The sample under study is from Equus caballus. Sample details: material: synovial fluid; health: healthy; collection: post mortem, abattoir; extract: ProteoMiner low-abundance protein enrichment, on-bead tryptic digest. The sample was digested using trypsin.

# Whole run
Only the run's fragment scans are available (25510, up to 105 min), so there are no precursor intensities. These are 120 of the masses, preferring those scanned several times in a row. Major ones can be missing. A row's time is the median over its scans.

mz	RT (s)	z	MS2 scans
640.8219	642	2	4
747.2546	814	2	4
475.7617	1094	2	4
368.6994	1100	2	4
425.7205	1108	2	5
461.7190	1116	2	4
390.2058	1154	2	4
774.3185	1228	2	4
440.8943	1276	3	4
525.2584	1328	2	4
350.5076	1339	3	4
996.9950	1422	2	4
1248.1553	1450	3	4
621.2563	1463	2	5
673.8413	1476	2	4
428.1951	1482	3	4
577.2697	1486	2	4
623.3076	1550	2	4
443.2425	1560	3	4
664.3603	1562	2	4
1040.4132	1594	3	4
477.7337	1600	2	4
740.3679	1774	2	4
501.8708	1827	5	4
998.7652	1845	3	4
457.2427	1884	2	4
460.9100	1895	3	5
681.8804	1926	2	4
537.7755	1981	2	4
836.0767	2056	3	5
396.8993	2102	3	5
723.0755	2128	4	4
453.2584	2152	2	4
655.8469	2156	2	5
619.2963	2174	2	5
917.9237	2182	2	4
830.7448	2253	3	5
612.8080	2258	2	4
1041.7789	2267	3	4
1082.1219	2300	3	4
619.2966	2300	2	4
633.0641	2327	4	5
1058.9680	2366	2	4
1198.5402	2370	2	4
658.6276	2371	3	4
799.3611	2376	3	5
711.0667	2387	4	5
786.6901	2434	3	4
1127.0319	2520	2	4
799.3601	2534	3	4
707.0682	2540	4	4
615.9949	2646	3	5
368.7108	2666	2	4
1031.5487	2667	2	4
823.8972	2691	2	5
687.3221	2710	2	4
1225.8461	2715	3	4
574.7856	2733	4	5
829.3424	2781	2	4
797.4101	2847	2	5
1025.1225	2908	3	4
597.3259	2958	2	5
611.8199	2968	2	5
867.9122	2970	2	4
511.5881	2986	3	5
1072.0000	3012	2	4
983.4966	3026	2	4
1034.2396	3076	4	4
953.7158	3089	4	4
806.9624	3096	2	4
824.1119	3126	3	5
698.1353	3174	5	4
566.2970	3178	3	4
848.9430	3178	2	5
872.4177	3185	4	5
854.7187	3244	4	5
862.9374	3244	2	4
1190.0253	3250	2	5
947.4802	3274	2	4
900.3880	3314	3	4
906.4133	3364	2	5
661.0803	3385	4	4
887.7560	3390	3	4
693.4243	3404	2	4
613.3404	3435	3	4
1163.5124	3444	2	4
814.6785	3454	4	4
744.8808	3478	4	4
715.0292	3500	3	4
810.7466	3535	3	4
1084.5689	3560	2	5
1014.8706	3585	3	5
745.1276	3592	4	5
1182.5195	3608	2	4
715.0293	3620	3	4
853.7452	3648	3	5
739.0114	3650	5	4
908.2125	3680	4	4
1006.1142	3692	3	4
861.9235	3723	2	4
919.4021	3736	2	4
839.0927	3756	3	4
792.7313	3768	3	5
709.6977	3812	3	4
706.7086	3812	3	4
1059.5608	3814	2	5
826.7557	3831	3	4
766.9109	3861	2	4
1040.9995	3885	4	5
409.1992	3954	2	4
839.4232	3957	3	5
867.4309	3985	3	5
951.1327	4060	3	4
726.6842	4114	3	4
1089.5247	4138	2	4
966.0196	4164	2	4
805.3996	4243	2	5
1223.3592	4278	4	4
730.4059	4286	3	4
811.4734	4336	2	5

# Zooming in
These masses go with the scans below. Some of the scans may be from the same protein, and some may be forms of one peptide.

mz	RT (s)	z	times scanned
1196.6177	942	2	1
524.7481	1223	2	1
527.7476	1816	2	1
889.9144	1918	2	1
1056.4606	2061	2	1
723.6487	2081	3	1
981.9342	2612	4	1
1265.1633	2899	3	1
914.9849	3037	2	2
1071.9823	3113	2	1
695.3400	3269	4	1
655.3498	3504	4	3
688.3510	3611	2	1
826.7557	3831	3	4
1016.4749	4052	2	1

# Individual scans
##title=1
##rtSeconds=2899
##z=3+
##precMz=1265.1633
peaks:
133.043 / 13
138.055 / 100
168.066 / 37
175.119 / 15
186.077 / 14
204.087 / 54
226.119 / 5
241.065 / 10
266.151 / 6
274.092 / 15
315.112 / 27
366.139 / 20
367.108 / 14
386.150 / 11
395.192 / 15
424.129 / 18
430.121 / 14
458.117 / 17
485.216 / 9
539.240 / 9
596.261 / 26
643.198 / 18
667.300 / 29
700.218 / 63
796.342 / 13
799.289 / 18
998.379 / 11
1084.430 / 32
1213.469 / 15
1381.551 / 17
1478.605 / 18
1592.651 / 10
Fragment matches: {"y1 +R": 175.12, "y4 +GC[Carbamidomethyl]F": 539.24, "y5 +G": 596.26, "y6 +A": 667.30, "y7 +E": 796.34, "y10 +GC[Carbamidomethyl]A": 1084.43, "y11 +E": 1213.47, "y13 +PA": 1381.55, "y14 +P": 1478.61, "y16 +GG": 1592.65, "b3 +C[Carbamidomethyl]PG": 315.11, "b6 +C[Carbamidomethyl]GQ[Ammonia-loss]": 643.20, "b7 +G": 700.22, "b8 +V": 799.29, "b10 +QA": 998.38, "a1": 133.04, "int PGA": 226.12, "int PPA": 266.15, "int AGC[Carbamidomethyl]P": 386.15, "int PPAE": 395.19, "int PGAC[Carbamidomethyl]V": 485.22}
Rank 1: C[Carbamidomethyl]PGC[Carbamidomethyl]GQ[Ammonia-loss]GVQAGC[Carbamidomethyl]PGAC[Carbamidomethyl]VEEEDGGPPAEGC[Carbamidomethyl]AEAGGC[Carbamidomethyl]FR
ID confidence: outside chance
Close rivals: none in contention

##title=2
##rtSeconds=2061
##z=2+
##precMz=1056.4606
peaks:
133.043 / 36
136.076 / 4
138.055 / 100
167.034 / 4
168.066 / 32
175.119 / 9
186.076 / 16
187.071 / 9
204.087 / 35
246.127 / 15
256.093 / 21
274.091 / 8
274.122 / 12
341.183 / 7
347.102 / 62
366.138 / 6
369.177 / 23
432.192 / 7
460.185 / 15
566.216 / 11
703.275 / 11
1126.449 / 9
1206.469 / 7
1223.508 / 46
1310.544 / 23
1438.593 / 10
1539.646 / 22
Fragment matches: {"y1 +R": 175.12, "y4 +C[Carbamidomethyl]AC[Carbamidomethyl]": 566.22, "y5 +H": 703.28, "y8 +PYY": 1126.45, "y9 +P": 1223.51, "y10 +S": 1310.54, "y11 +Q": 1438.59, "y12 +T": 1539.65, "b2 +GE": 187.07, "b3 +C[Carbamidomethyl]": 347.10, "b4 +L": 460.19, "y9-NH3": 1206.47, "a4": 432.19, "int C[Carbamidomethyl]L-CO": 246.13, "int C[Carbamidomethyl]L": 274.12, "C(cam) immonium": 133.04, "Y immonium": 136.08}
Rank 1: GEC[Carbamidomethyl]LITQSPPYYHC[Carbamidomethyl]AC[Carbamidomethyl]R
ID confidence: secure
Close rivals: none in contention

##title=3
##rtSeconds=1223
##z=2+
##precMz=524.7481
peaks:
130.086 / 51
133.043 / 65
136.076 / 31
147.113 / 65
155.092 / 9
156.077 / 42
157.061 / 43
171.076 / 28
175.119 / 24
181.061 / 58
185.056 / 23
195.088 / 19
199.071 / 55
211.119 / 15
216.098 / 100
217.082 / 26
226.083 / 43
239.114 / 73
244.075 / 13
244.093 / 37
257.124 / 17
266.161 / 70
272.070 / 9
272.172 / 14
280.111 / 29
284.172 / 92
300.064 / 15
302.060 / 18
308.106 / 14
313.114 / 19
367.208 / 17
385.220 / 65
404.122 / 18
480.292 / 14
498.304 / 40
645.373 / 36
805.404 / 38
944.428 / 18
Fragment matches: {"y1 +K": 147.11, "y2 +H": 284.17, "y3 +T": 385.22, "y4 +L": 498.30, "y5 +F": 645.37, "y6 +C[Carbamidomethyl]": 805.40, "b2 +NE": 244.09, "b3 +C[Carbamidomethyl]": 404.12, "y1-NH3": 130.09, "y2-H2O": 266.16, "y3-H2O": 367.21, "y4-H2O": 480.29, "b2-H2O": 226.08, "a2": 216.10, "int TH-CO": 211.12, "int TH": 239.11, "int C[Carbamidomethyl]F-CO": 280.11, "int C[Carbamidomethyl]F": 308.11, "C(cam) immonium": 133.04}
Rank 1: NEC[Carbamidomethyl]FLTHK
ID confidence: secure
Close rivals: none in contention

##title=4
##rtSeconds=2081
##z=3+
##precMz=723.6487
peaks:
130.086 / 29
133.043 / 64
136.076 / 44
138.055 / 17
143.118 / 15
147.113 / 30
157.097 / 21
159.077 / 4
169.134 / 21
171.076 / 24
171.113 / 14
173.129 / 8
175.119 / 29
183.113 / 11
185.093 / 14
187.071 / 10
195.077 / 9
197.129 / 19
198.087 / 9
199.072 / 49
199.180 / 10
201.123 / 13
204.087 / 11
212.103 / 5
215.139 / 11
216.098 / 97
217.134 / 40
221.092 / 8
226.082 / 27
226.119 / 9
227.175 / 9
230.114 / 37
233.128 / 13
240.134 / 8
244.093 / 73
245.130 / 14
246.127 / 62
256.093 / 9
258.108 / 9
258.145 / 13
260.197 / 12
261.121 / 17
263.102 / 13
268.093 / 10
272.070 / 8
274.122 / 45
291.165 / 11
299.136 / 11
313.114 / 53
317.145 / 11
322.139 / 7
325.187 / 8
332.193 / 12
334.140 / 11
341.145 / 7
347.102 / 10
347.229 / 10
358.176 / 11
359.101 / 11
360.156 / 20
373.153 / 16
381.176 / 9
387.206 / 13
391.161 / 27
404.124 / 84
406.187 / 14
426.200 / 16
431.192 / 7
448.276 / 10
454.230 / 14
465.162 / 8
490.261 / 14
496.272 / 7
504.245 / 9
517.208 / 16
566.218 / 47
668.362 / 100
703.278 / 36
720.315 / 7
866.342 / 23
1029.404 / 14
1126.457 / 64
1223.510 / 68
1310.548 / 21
Relative to scan 2, the neutral mass is about 57.02 Da heavier. Recurring here: scan 2's y1, y4, y5, y8, y9 and y10. Moved by the same mass: scan 2's b2 to 244.09, b3 to 404.12, b4 to 517.21.
Fragment matches: {"y1 +R": 175.12, "y3 +AC[Carbamidomethyl]": 406.19, "y4 +C[Carbamidomethyl]": 566.22, "y5 +H": 703.28, "y6 +Y": 866.34, "y7 +Y": 1029.40, "y8 +P": 1126.46, "y9 +P": 1223.51, "y10 +S": 1310.55, "b2 +[Carbamidomethyl]-GE": 244.09, "b3 +C[Carbamidomethyl]": 404.12, "b4 +L": 517.21, "b2-H2O": 226.08, "a2": 216.10, "int TQS-H2O": 299.14, "int TQS": 317.15, "int PPY": 358.18, "int C[Carbamidomethyl]LI": 387.21, "C(cam) immonium": 133.04, "Y immonium": 136.08}
Rank 1: [Carbamidomethyl]-GEC[Carbamidomethyl]LITQSPPYYHC[Carbamidomethyl]AC[Carbamidomethyl]R
ID confidence: favoured
Close rivals: none in contention

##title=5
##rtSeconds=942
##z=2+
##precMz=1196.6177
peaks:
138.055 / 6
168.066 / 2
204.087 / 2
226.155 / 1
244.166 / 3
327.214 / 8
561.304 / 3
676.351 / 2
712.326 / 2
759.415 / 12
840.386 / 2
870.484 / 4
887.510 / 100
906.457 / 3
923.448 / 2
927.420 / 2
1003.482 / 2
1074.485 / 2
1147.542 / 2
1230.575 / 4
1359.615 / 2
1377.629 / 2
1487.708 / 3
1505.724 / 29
Fragment matches: {"b7": 840.39, "b8 +S": 927.42, "y3-H2O": 327.21}
Rank 1: YVSFVDESHIRMVDQQLLGR
ID confidence: outside chance
Close rivals: none in contention

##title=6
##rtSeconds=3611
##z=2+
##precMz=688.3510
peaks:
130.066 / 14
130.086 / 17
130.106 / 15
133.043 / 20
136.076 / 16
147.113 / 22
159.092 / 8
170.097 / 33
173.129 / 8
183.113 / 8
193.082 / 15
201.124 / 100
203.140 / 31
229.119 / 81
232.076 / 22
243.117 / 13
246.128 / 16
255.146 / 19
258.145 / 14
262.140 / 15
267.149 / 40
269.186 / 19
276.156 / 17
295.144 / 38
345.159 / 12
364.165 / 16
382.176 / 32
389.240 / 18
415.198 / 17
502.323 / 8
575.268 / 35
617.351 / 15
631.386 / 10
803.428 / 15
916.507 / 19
Fragment matches: {"y1 +K": 147.11, "y2 +E": 276.16, "y3 +L": 389.24, "y4 +L": 502.32, "y5 +D": 617.35, "y6 +W": 803.43, "y7 +L": 916.51, "b2 +VE": 229.12, "y1-NH3": 130.09, "y2-H2O": 258.15, "a2": 201.12, "int AC[Carbamidomethyl]": 232.08, "int AC[Carbamidomethyl]L": 345.16, "int LWD": 415.20, "C(cam) immonium": 133.04, "W immonium": 159.09}
Rank 1: VEAC[Carbamidomethyl]LWDLLEK
ID confidence: secure
Close rivals: none in contention

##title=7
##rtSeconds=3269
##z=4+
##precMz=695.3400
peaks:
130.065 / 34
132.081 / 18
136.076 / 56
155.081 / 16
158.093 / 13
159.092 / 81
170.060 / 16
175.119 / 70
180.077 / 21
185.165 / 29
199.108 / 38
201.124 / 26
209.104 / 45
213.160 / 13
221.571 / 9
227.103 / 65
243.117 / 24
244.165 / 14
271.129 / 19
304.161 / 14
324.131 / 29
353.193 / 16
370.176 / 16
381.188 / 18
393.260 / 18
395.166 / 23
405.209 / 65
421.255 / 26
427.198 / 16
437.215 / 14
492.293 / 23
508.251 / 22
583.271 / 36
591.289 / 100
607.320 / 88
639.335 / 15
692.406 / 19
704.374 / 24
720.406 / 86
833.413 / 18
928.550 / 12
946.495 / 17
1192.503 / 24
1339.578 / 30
Fragment matches: {"y1 +R": 175.12, "y2 +E": 304.16, "y3 +T": 405.21, "y4 +W": 591.29, "y5 +L": 704.37, "y6 +E": 833.41, "y9 +DED": 1192.50, "y10 +F": 1339.58, "b2 +VL": 213.16, "b4 +AH": 421.26, "b5 +A": 492.29, "b6 +D": 607.32, "b7 +I": 720.41, "b9 +PE": 946.50, "y1-NH3": 158.09, "a2": 185.17, "a4": 393.26, "a7": 692.41, "int PE-CO": 199.11, "int AH": 209.10, "int PE": 227.10, "int HAD": 324.13, "int GSVH": 381.19, "int AHAD": 395.17, "int HADI": 437.22, "W immonium": 159.09}
Rank 1: VLAHADIPELGSVHFDEDELWTER
ID confidence: secure
Close rivals: none in contention

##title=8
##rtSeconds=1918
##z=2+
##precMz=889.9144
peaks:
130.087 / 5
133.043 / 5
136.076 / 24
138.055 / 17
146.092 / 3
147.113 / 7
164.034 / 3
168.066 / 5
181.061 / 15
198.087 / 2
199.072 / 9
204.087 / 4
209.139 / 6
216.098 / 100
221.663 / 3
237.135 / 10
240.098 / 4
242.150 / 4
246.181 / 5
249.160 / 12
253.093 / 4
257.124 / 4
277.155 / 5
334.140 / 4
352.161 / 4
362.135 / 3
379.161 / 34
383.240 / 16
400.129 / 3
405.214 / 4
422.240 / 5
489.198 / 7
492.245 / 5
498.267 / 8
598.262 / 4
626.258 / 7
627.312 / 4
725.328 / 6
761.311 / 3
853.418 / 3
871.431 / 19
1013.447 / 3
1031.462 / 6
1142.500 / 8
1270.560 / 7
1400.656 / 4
Fragment matches: {"y1 +K": 147.11, "y2 +V": 246.18, "y3 +H": 383.24, "y4 +D": 498.27, "y5 +E": 627.31, "y7 +PF": 871.43, "y8 +C[Carbamidomethyl]": 1031.46, "y11 +LQQ": 1400.66, "b2 +SQ": 216.10, "b3 +Y": 379.16, "b4 +L": 492.25, "y1-NH3": 130.09, "y7-H2O": 853.42, "y8-H2O": 1013.45, "y9-NH3": 1142.50, "y10-NH3": 1270.56, "b2-H2O": 198.09, "b2-NH3": 199.07, "b3-NH3": 362.14, "int HV-CO": 209.14, "int HV": 237.14, "int LQ": 242.15, "int YL-CO": 249.16, "int DH": 253.09, "int QQ": 257.12, "int YL": 277.16, "int DHV": 352.16, "int QYL": 405.21, "int PFED": 489.20, "int PFEDH": 626.26, "int PFEDHV": 725.33, "C(cam) immonium": 133.04, "Y immonium": 136.08}
Rank 1: SQYLQQC[Carbamidomethyl]PFEDHVK
ID confidence: secure
Close rivals: none in contention

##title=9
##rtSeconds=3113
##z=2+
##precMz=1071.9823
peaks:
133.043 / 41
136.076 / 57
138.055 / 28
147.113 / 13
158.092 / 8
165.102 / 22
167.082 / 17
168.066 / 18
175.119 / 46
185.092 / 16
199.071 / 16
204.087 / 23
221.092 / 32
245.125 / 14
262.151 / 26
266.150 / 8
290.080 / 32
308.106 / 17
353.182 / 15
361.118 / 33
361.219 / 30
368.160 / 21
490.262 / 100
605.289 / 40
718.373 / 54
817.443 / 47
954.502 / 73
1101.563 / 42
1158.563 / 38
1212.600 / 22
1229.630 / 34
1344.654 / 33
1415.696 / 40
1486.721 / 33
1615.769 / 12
Fragment matches: {"y1 +R": 175.12, "y2 +S": 262.15, "y3 +V": 361.22, "y4 +E": 490.26, "y5 +D": 605.29, "y6 +L": 718.37, "y7 +V": 817.44, "y8 +H": 954.50, "y9 +F": 1101.56, "y10 +Q": 1229.63, "y11 +D": 1344.65, "y12 +A": 1415.70, "y13 +A": 1486.72, "y14 +E": 1615.77, "b2 +YG": 221.09, "b3 +F": 368.16, "y1-NH3": 158.09, "y2-NH3": 245.13, "y10-NH3": 1212.60, "int C[Carbamidomethyl]E": 290.08, "int FC[Carbamidomethyl]": 308.11, "int C[Carbamidomethyl]EA": 361.12, "C(cam) immonium": 133.04, "Y immonium": 136.08}
Rank 1: YGFC[Carbamidomethyl]EAADQFHVLDEVSR
ID confidence: secure
Close rivals: none in contention

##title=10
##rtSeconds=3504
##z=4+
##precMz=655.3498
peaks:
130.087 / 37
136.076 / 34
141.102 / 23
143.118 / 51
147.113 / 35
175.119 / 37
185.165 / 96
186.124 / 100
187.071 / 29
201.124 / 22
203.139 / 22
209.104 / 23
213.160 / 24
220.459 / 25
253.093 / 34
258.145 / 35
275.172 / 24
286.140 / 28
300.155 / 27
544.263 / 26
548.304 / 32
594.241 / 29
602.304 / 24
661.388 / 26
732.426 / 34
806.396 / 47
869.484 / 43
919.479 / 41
Fragment matches: {"y1 +K": 147.11, "y2 +Q": 275.17, "y5 +TAT": 548.30, "y6 +I": 661.39, "y7 +A": 732.43, "y8 +H": 869.48, "b2 +VI": 213.16, "b5 +HDH": 602.30, "b7 +FG": 806.40, "b8 +I": 919.48, "y1-NH3": 130.09, "y2-NH3": 258.15, "a2": 185.17, "int EG": 187.07, "int TV": 201.12, "int HA": 209.10, "int HD": 253.09, "int VEG": 286.14, "int EGL": 300.16}
Rank 1: VIHDHFGIVEGLMTTVHAITATQK
ID confidence: probable
Close rivals: none in contention

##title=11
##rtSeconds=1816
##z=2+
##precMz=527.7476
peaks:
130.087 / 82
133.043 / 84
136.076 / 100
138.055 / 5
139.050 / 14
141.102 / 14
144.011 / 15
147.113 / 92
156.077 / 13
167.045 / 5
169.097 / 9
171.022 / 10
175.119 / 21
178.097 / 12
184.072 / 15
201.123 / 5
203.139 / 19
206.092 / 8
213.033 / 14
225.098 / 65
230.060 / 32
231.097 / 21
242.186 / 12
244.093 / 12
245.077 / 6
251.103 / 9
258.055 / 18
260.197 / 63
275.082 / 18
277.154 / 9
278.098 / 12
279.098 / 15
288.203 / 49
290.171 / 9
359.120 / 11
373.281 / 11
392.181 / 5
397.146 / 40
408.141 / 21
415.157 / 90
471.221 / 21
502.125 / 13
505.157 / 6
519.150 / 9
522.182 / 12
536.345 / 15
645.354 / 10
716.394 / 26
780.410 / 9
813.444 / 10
Fragment matches: {"y1 +K": 147.11, "y2 +L": 260.20, "y3 +I": 373.28, "y4 +Y": 536.35, "y6 +ED": 780.41, "b2 +C[Carbamidomethyl]N": 275.08, "b4 +ED": 519.15, "y1-NH3": 130.09, "y2-H2O": 242.19, "b2-NH3": 258.06, "b4-NH3": 502.13, "a1": 133.04, "int NE": 244.09, "int ED": 245.08, "int DY-CO": 251.10, "int YI": 277.15, "int DY": 279.10, "int NED": 359.12, "int DYI": 392.18, "int EDY": 408.14, "int NEDY": 522.18, "Y immonium": 136.08}
Rank 1: C[Carbamidomethyl]NEDYILK
ID confidence: secure
Close rivals: none in contention

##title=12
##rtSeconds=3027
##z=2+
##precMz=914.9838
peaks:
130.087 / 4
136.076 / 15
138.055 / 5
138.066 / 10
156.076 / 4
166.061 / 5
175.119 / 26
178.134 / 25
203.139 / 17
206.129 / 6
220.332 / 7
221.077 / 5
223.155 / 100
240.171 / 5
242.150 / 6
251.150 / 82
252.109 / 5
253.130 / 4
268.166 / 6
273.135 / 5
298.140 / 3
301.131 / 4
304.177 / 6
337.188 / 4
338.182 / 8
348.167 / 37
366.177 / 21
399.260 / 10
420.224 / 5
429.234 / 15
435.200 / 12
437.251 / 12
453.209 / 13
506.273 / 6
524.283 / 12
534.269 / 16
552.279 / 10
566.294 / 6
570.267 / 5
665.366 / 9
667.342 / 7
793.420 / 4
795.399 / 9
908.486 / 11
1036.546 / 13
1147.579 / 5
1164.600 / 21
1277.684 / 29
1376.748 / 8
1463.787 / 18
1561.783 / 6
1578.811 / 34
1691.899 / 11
Fragment matches: {"y1 +R": 175.12, "y2 +Y": 338.18, "y3 +V": 437.25, "y4 +E": 566.29, "y5 +T": 667.34, "y6 +Q": 795.40, "y7 +L": 908.49, "y8 +Q": 1036.55, "y9 +Q": 1164.60, "y10 +L": 1277.68, "y11 +V": 1376.75, "y12 +S": 1463.79, "y13 +D": 1578.81, "y14 +L": 1691.90, "b2 +HL": 251.15, "b3 +D": 366.18, "b4 +S": 453.21, "b5 +V": 552.28, "b6 +L": 665.37, "b7 +Q": 793.42, "y3-NH3": 420.22, "y9-NH3": 1147.58, "y13-NH3": 1561.78, "b3-H2O": 348.17, "b4-H2O": 435.20, "b5-H2O": 534.27, "a2": 223.16, "a5": 524.28, "int LQ": 242.15, "Y immonium": 136.08}
Rank 1: HLDSVLQQLQTEVYR
ID confidence: secure
Close rivals: none in contention

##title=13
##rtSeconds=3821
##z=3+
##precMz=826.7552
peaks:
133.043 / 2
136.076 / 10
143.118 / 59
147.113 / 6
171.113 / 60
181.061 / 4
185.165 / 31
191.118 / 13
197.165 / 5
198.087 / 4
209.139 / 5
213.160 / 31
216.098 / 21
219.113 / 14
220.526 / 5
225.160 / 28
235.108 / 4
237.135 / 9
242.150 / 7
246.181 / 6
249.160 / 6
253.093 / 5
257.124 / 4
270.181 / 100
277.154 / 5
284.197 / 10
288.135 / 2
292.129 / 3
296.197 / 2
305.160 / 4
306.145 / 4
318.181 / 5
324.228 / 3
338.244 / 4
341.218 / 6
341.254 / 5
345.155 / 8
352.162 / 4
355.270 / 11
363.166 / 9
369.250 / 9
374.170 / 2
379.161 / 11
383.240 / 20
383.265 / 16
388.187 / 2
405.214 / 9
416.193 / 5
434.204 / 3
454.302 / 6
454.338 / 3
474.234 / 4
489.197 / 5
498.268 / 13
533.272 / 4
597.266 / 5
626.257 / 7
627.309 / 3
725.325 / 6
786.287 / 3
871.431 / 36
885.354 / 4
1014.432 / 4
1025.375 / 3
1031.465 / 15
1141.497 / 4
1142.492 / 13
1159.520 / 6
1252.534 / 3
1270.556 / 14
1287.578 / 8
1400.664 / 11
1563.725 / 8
Against scan 8, this peptide measures about 699.43 Da heavier. The peaks in common include scan 8's y1, y2, y3, y4, y5, y7, y8 and y11.
Fragment matches: {"y1 +K": 147.11, "y2 +V": 246.18, "y3 +H": 383.24, "y4 +D": 498.27, "y5 +E": 627.31, "y7 +PF": 871.43, "y8 +C[Carbamidomethyl]": 1031.47, "y9 +Q": 1159.52, "y10 +Q": 1287.58, "y11 +L": 1400.66, "y12 +Y": 1563.73, "b2 +GL": 171.11, "b3 +V": 270.18, "b4 +L": 383.27, "y8-NH3": 1014.43, "y9-NH3": 1142.49, "y10-NH3": 1270.56, "a2": 143.12, "a4": 355.27, "int LV-CO": 185.17, "int AF-CO": 191.12, "int SQ-H2O": 198.09, "int HV-CO": 209.14, "int LV": 213.16, "int SQ": 216.10, "int AF": 219.11, "int FS": 235.11, "int HV": 237.14, "int LQ": 242.15, "int YL-CO": 249.16, "int DH": 253.09, "int QQ": 257.12, "int YL": 277.15, "int LVA": 284.20, "int AFS-H2O": 288.14, "int QY": 292.13, "int AFS": 306.15, "int VAF": 318.18, "int FSQ-H2O": 345.16, "int DHV": 352.16, "int FSQ": 363.17, "int PFE": 374.17, "int SQY": 379.16, "int QYL": 405.21, "int AFSQ": 434.20, "int PFED": 489.20, "int QYLQ": 533.27, "int PFEDH": 626.26, "int PFEDHV": 725.33, "C(cam) immonium": 133.04, "Y immonium": 136.08}
Rank 1: GLVLVAFSQYLQQC[Carbamidomethyl]PFEDHVK
ID confidence: secure
Close rivals: none in contention

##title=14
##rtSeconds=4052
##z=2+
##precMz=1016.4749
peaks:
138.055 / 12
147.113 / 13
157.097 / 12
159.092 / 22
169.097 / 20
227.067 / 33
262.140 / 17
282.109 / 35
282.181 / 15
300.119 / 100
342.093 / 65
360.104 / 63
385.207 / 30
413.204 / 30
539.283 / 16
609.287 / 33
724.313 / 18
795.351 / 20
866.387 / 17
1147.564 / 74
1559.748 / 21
Fragment matches: {"y1 +K": 147.11, "y2 +D": 262.14, "y5 +FAE": 609.29, "y6 +D": 724.31, "y7 +A": 795.35, "y8 +A": 866.39, "y11 +PAL": 1147.56, "y15": 1559.75, "b3 +EDD": 360.10, "b2-H2O": 227.07, "b3-H2O": 342.09, "int PA": 169.10, "int PSD-H2O": 282.11, "int LPA": 282.18, "int PSD": 300.12, "int DLPS": 413.20, "int PALAAD": 539.28}
Rank 1: EDDLPSDLPALAADFAEDK
ID confidence: secure
Close rivals: none in contention

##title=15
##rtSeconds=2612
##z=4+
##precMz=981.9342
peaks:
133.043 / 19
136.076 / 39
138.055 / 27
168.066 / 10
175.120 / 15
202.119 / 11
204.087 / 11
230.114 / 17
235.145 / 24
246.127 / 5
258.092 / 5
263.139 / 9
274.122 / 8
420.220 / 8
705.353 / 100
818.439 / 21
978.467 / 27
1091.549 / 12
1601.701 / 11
Fragment matches: {"y1 +R": 175.12, "y4 +GST": 420.22, "y7 +PTS": 705.35, "y8 +L": 818.44, "y9 +C[Carbamidomethyl]": 978.47, "y10 +L": 1091.55, "b2 +VY": 263.14, "b14": 1601.70, "a2": 235.15, "int LC[Carbamidomethyl]-CO": 246.13, "int PC[Carbamidomethyl]": 258.09, "int LC[Carbamidomethyl]": 274.12, "C(cam) immonium": 133.04, "Y immonium": 136.08}
Rank 1: VYDESIQLDHEGTNPC[Carbamidomethyl]SVNNGEC[Carbamidomethyl]SQLC[Carbamidomethyl]LPTSGSTR
ID confidence: uncertain
Close rivals: none in contention

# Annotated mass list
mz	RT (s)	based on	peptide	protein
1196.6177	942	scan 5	YVSFVDESHIRMVDQQLLGR (only a guess)	-
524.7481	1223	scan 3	NEC[Carbamidomethyl]FLTHK	ALB
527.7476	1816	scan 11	C[Carbamidomethyl]NEDYILK	C4BPA
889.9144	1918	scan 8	SQYLQQC[Carbamidomethyl]PFEDHVK	ALB
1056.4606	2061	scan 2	GEC[Carbamidomethyl]LITQSPPYYHC[Carbamidomethyl]AC[Carbamidomethyl]R	HABP2
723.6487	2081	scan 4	[Carbamidomethyl]-GEC[Carbamidomethyl]LITQSPPYYHC[Carbamidomethyl]AC[Carbamidomethyl]R (uncertain)	HABP2, if the peptide is right
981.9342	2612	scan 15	VYDESIQLDHEGTNPC[Carbamidomethyl]SVNNGEC[Carbamidomethyl]SQLC[Carbamidomethyl]LPTSGSTR (uncertain)	LRP1, if the peptide is right
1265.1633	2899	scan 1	C[Carbamidomethyl]PGC[Carbamidomethyl]GQ[Ammonia-loss]GVQAGC[Carbamidomethyl]PGAC[Carbamidomethyl]VEEEDGGPPAEGC[Carbamidomethyl]AEAGGC[Carbamidomethyl]FR (only a guess)	IGFBP6, if the peptide is right
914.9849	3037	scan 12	HLDSVLQQLQTEVYR	IGFBP6
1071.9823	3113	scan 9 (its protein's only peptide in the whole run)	YGFC[Carbamidomethyl]EAADQFHVLDEVSR	C8G (rests on one peptide)
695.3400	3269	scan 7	VLAHADIPELGSVHFDEDELWTER	MMP19
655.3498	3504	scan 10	VIHDHFGIVEGLMTTVHAITATQK	GAPDH
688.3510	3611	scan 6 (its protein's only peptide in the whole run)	VEAC[Carbamidomethyl]LWDLLEK	IFI30 (rests on one peptide)
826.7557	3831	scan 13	GLVLVAFSQYLQQC[Carbamidomethyl]PFEDHVK	ALB
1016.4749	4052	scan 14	EDDLPSDLPALAADFAEDK	ALB

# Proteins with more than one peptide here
- Scans 3, 8, 13 and 14: 4 peptides of Albumin (ALB, P35747). These scans cover residues 45-65, 123-130 and 318-336 of its 607 residues.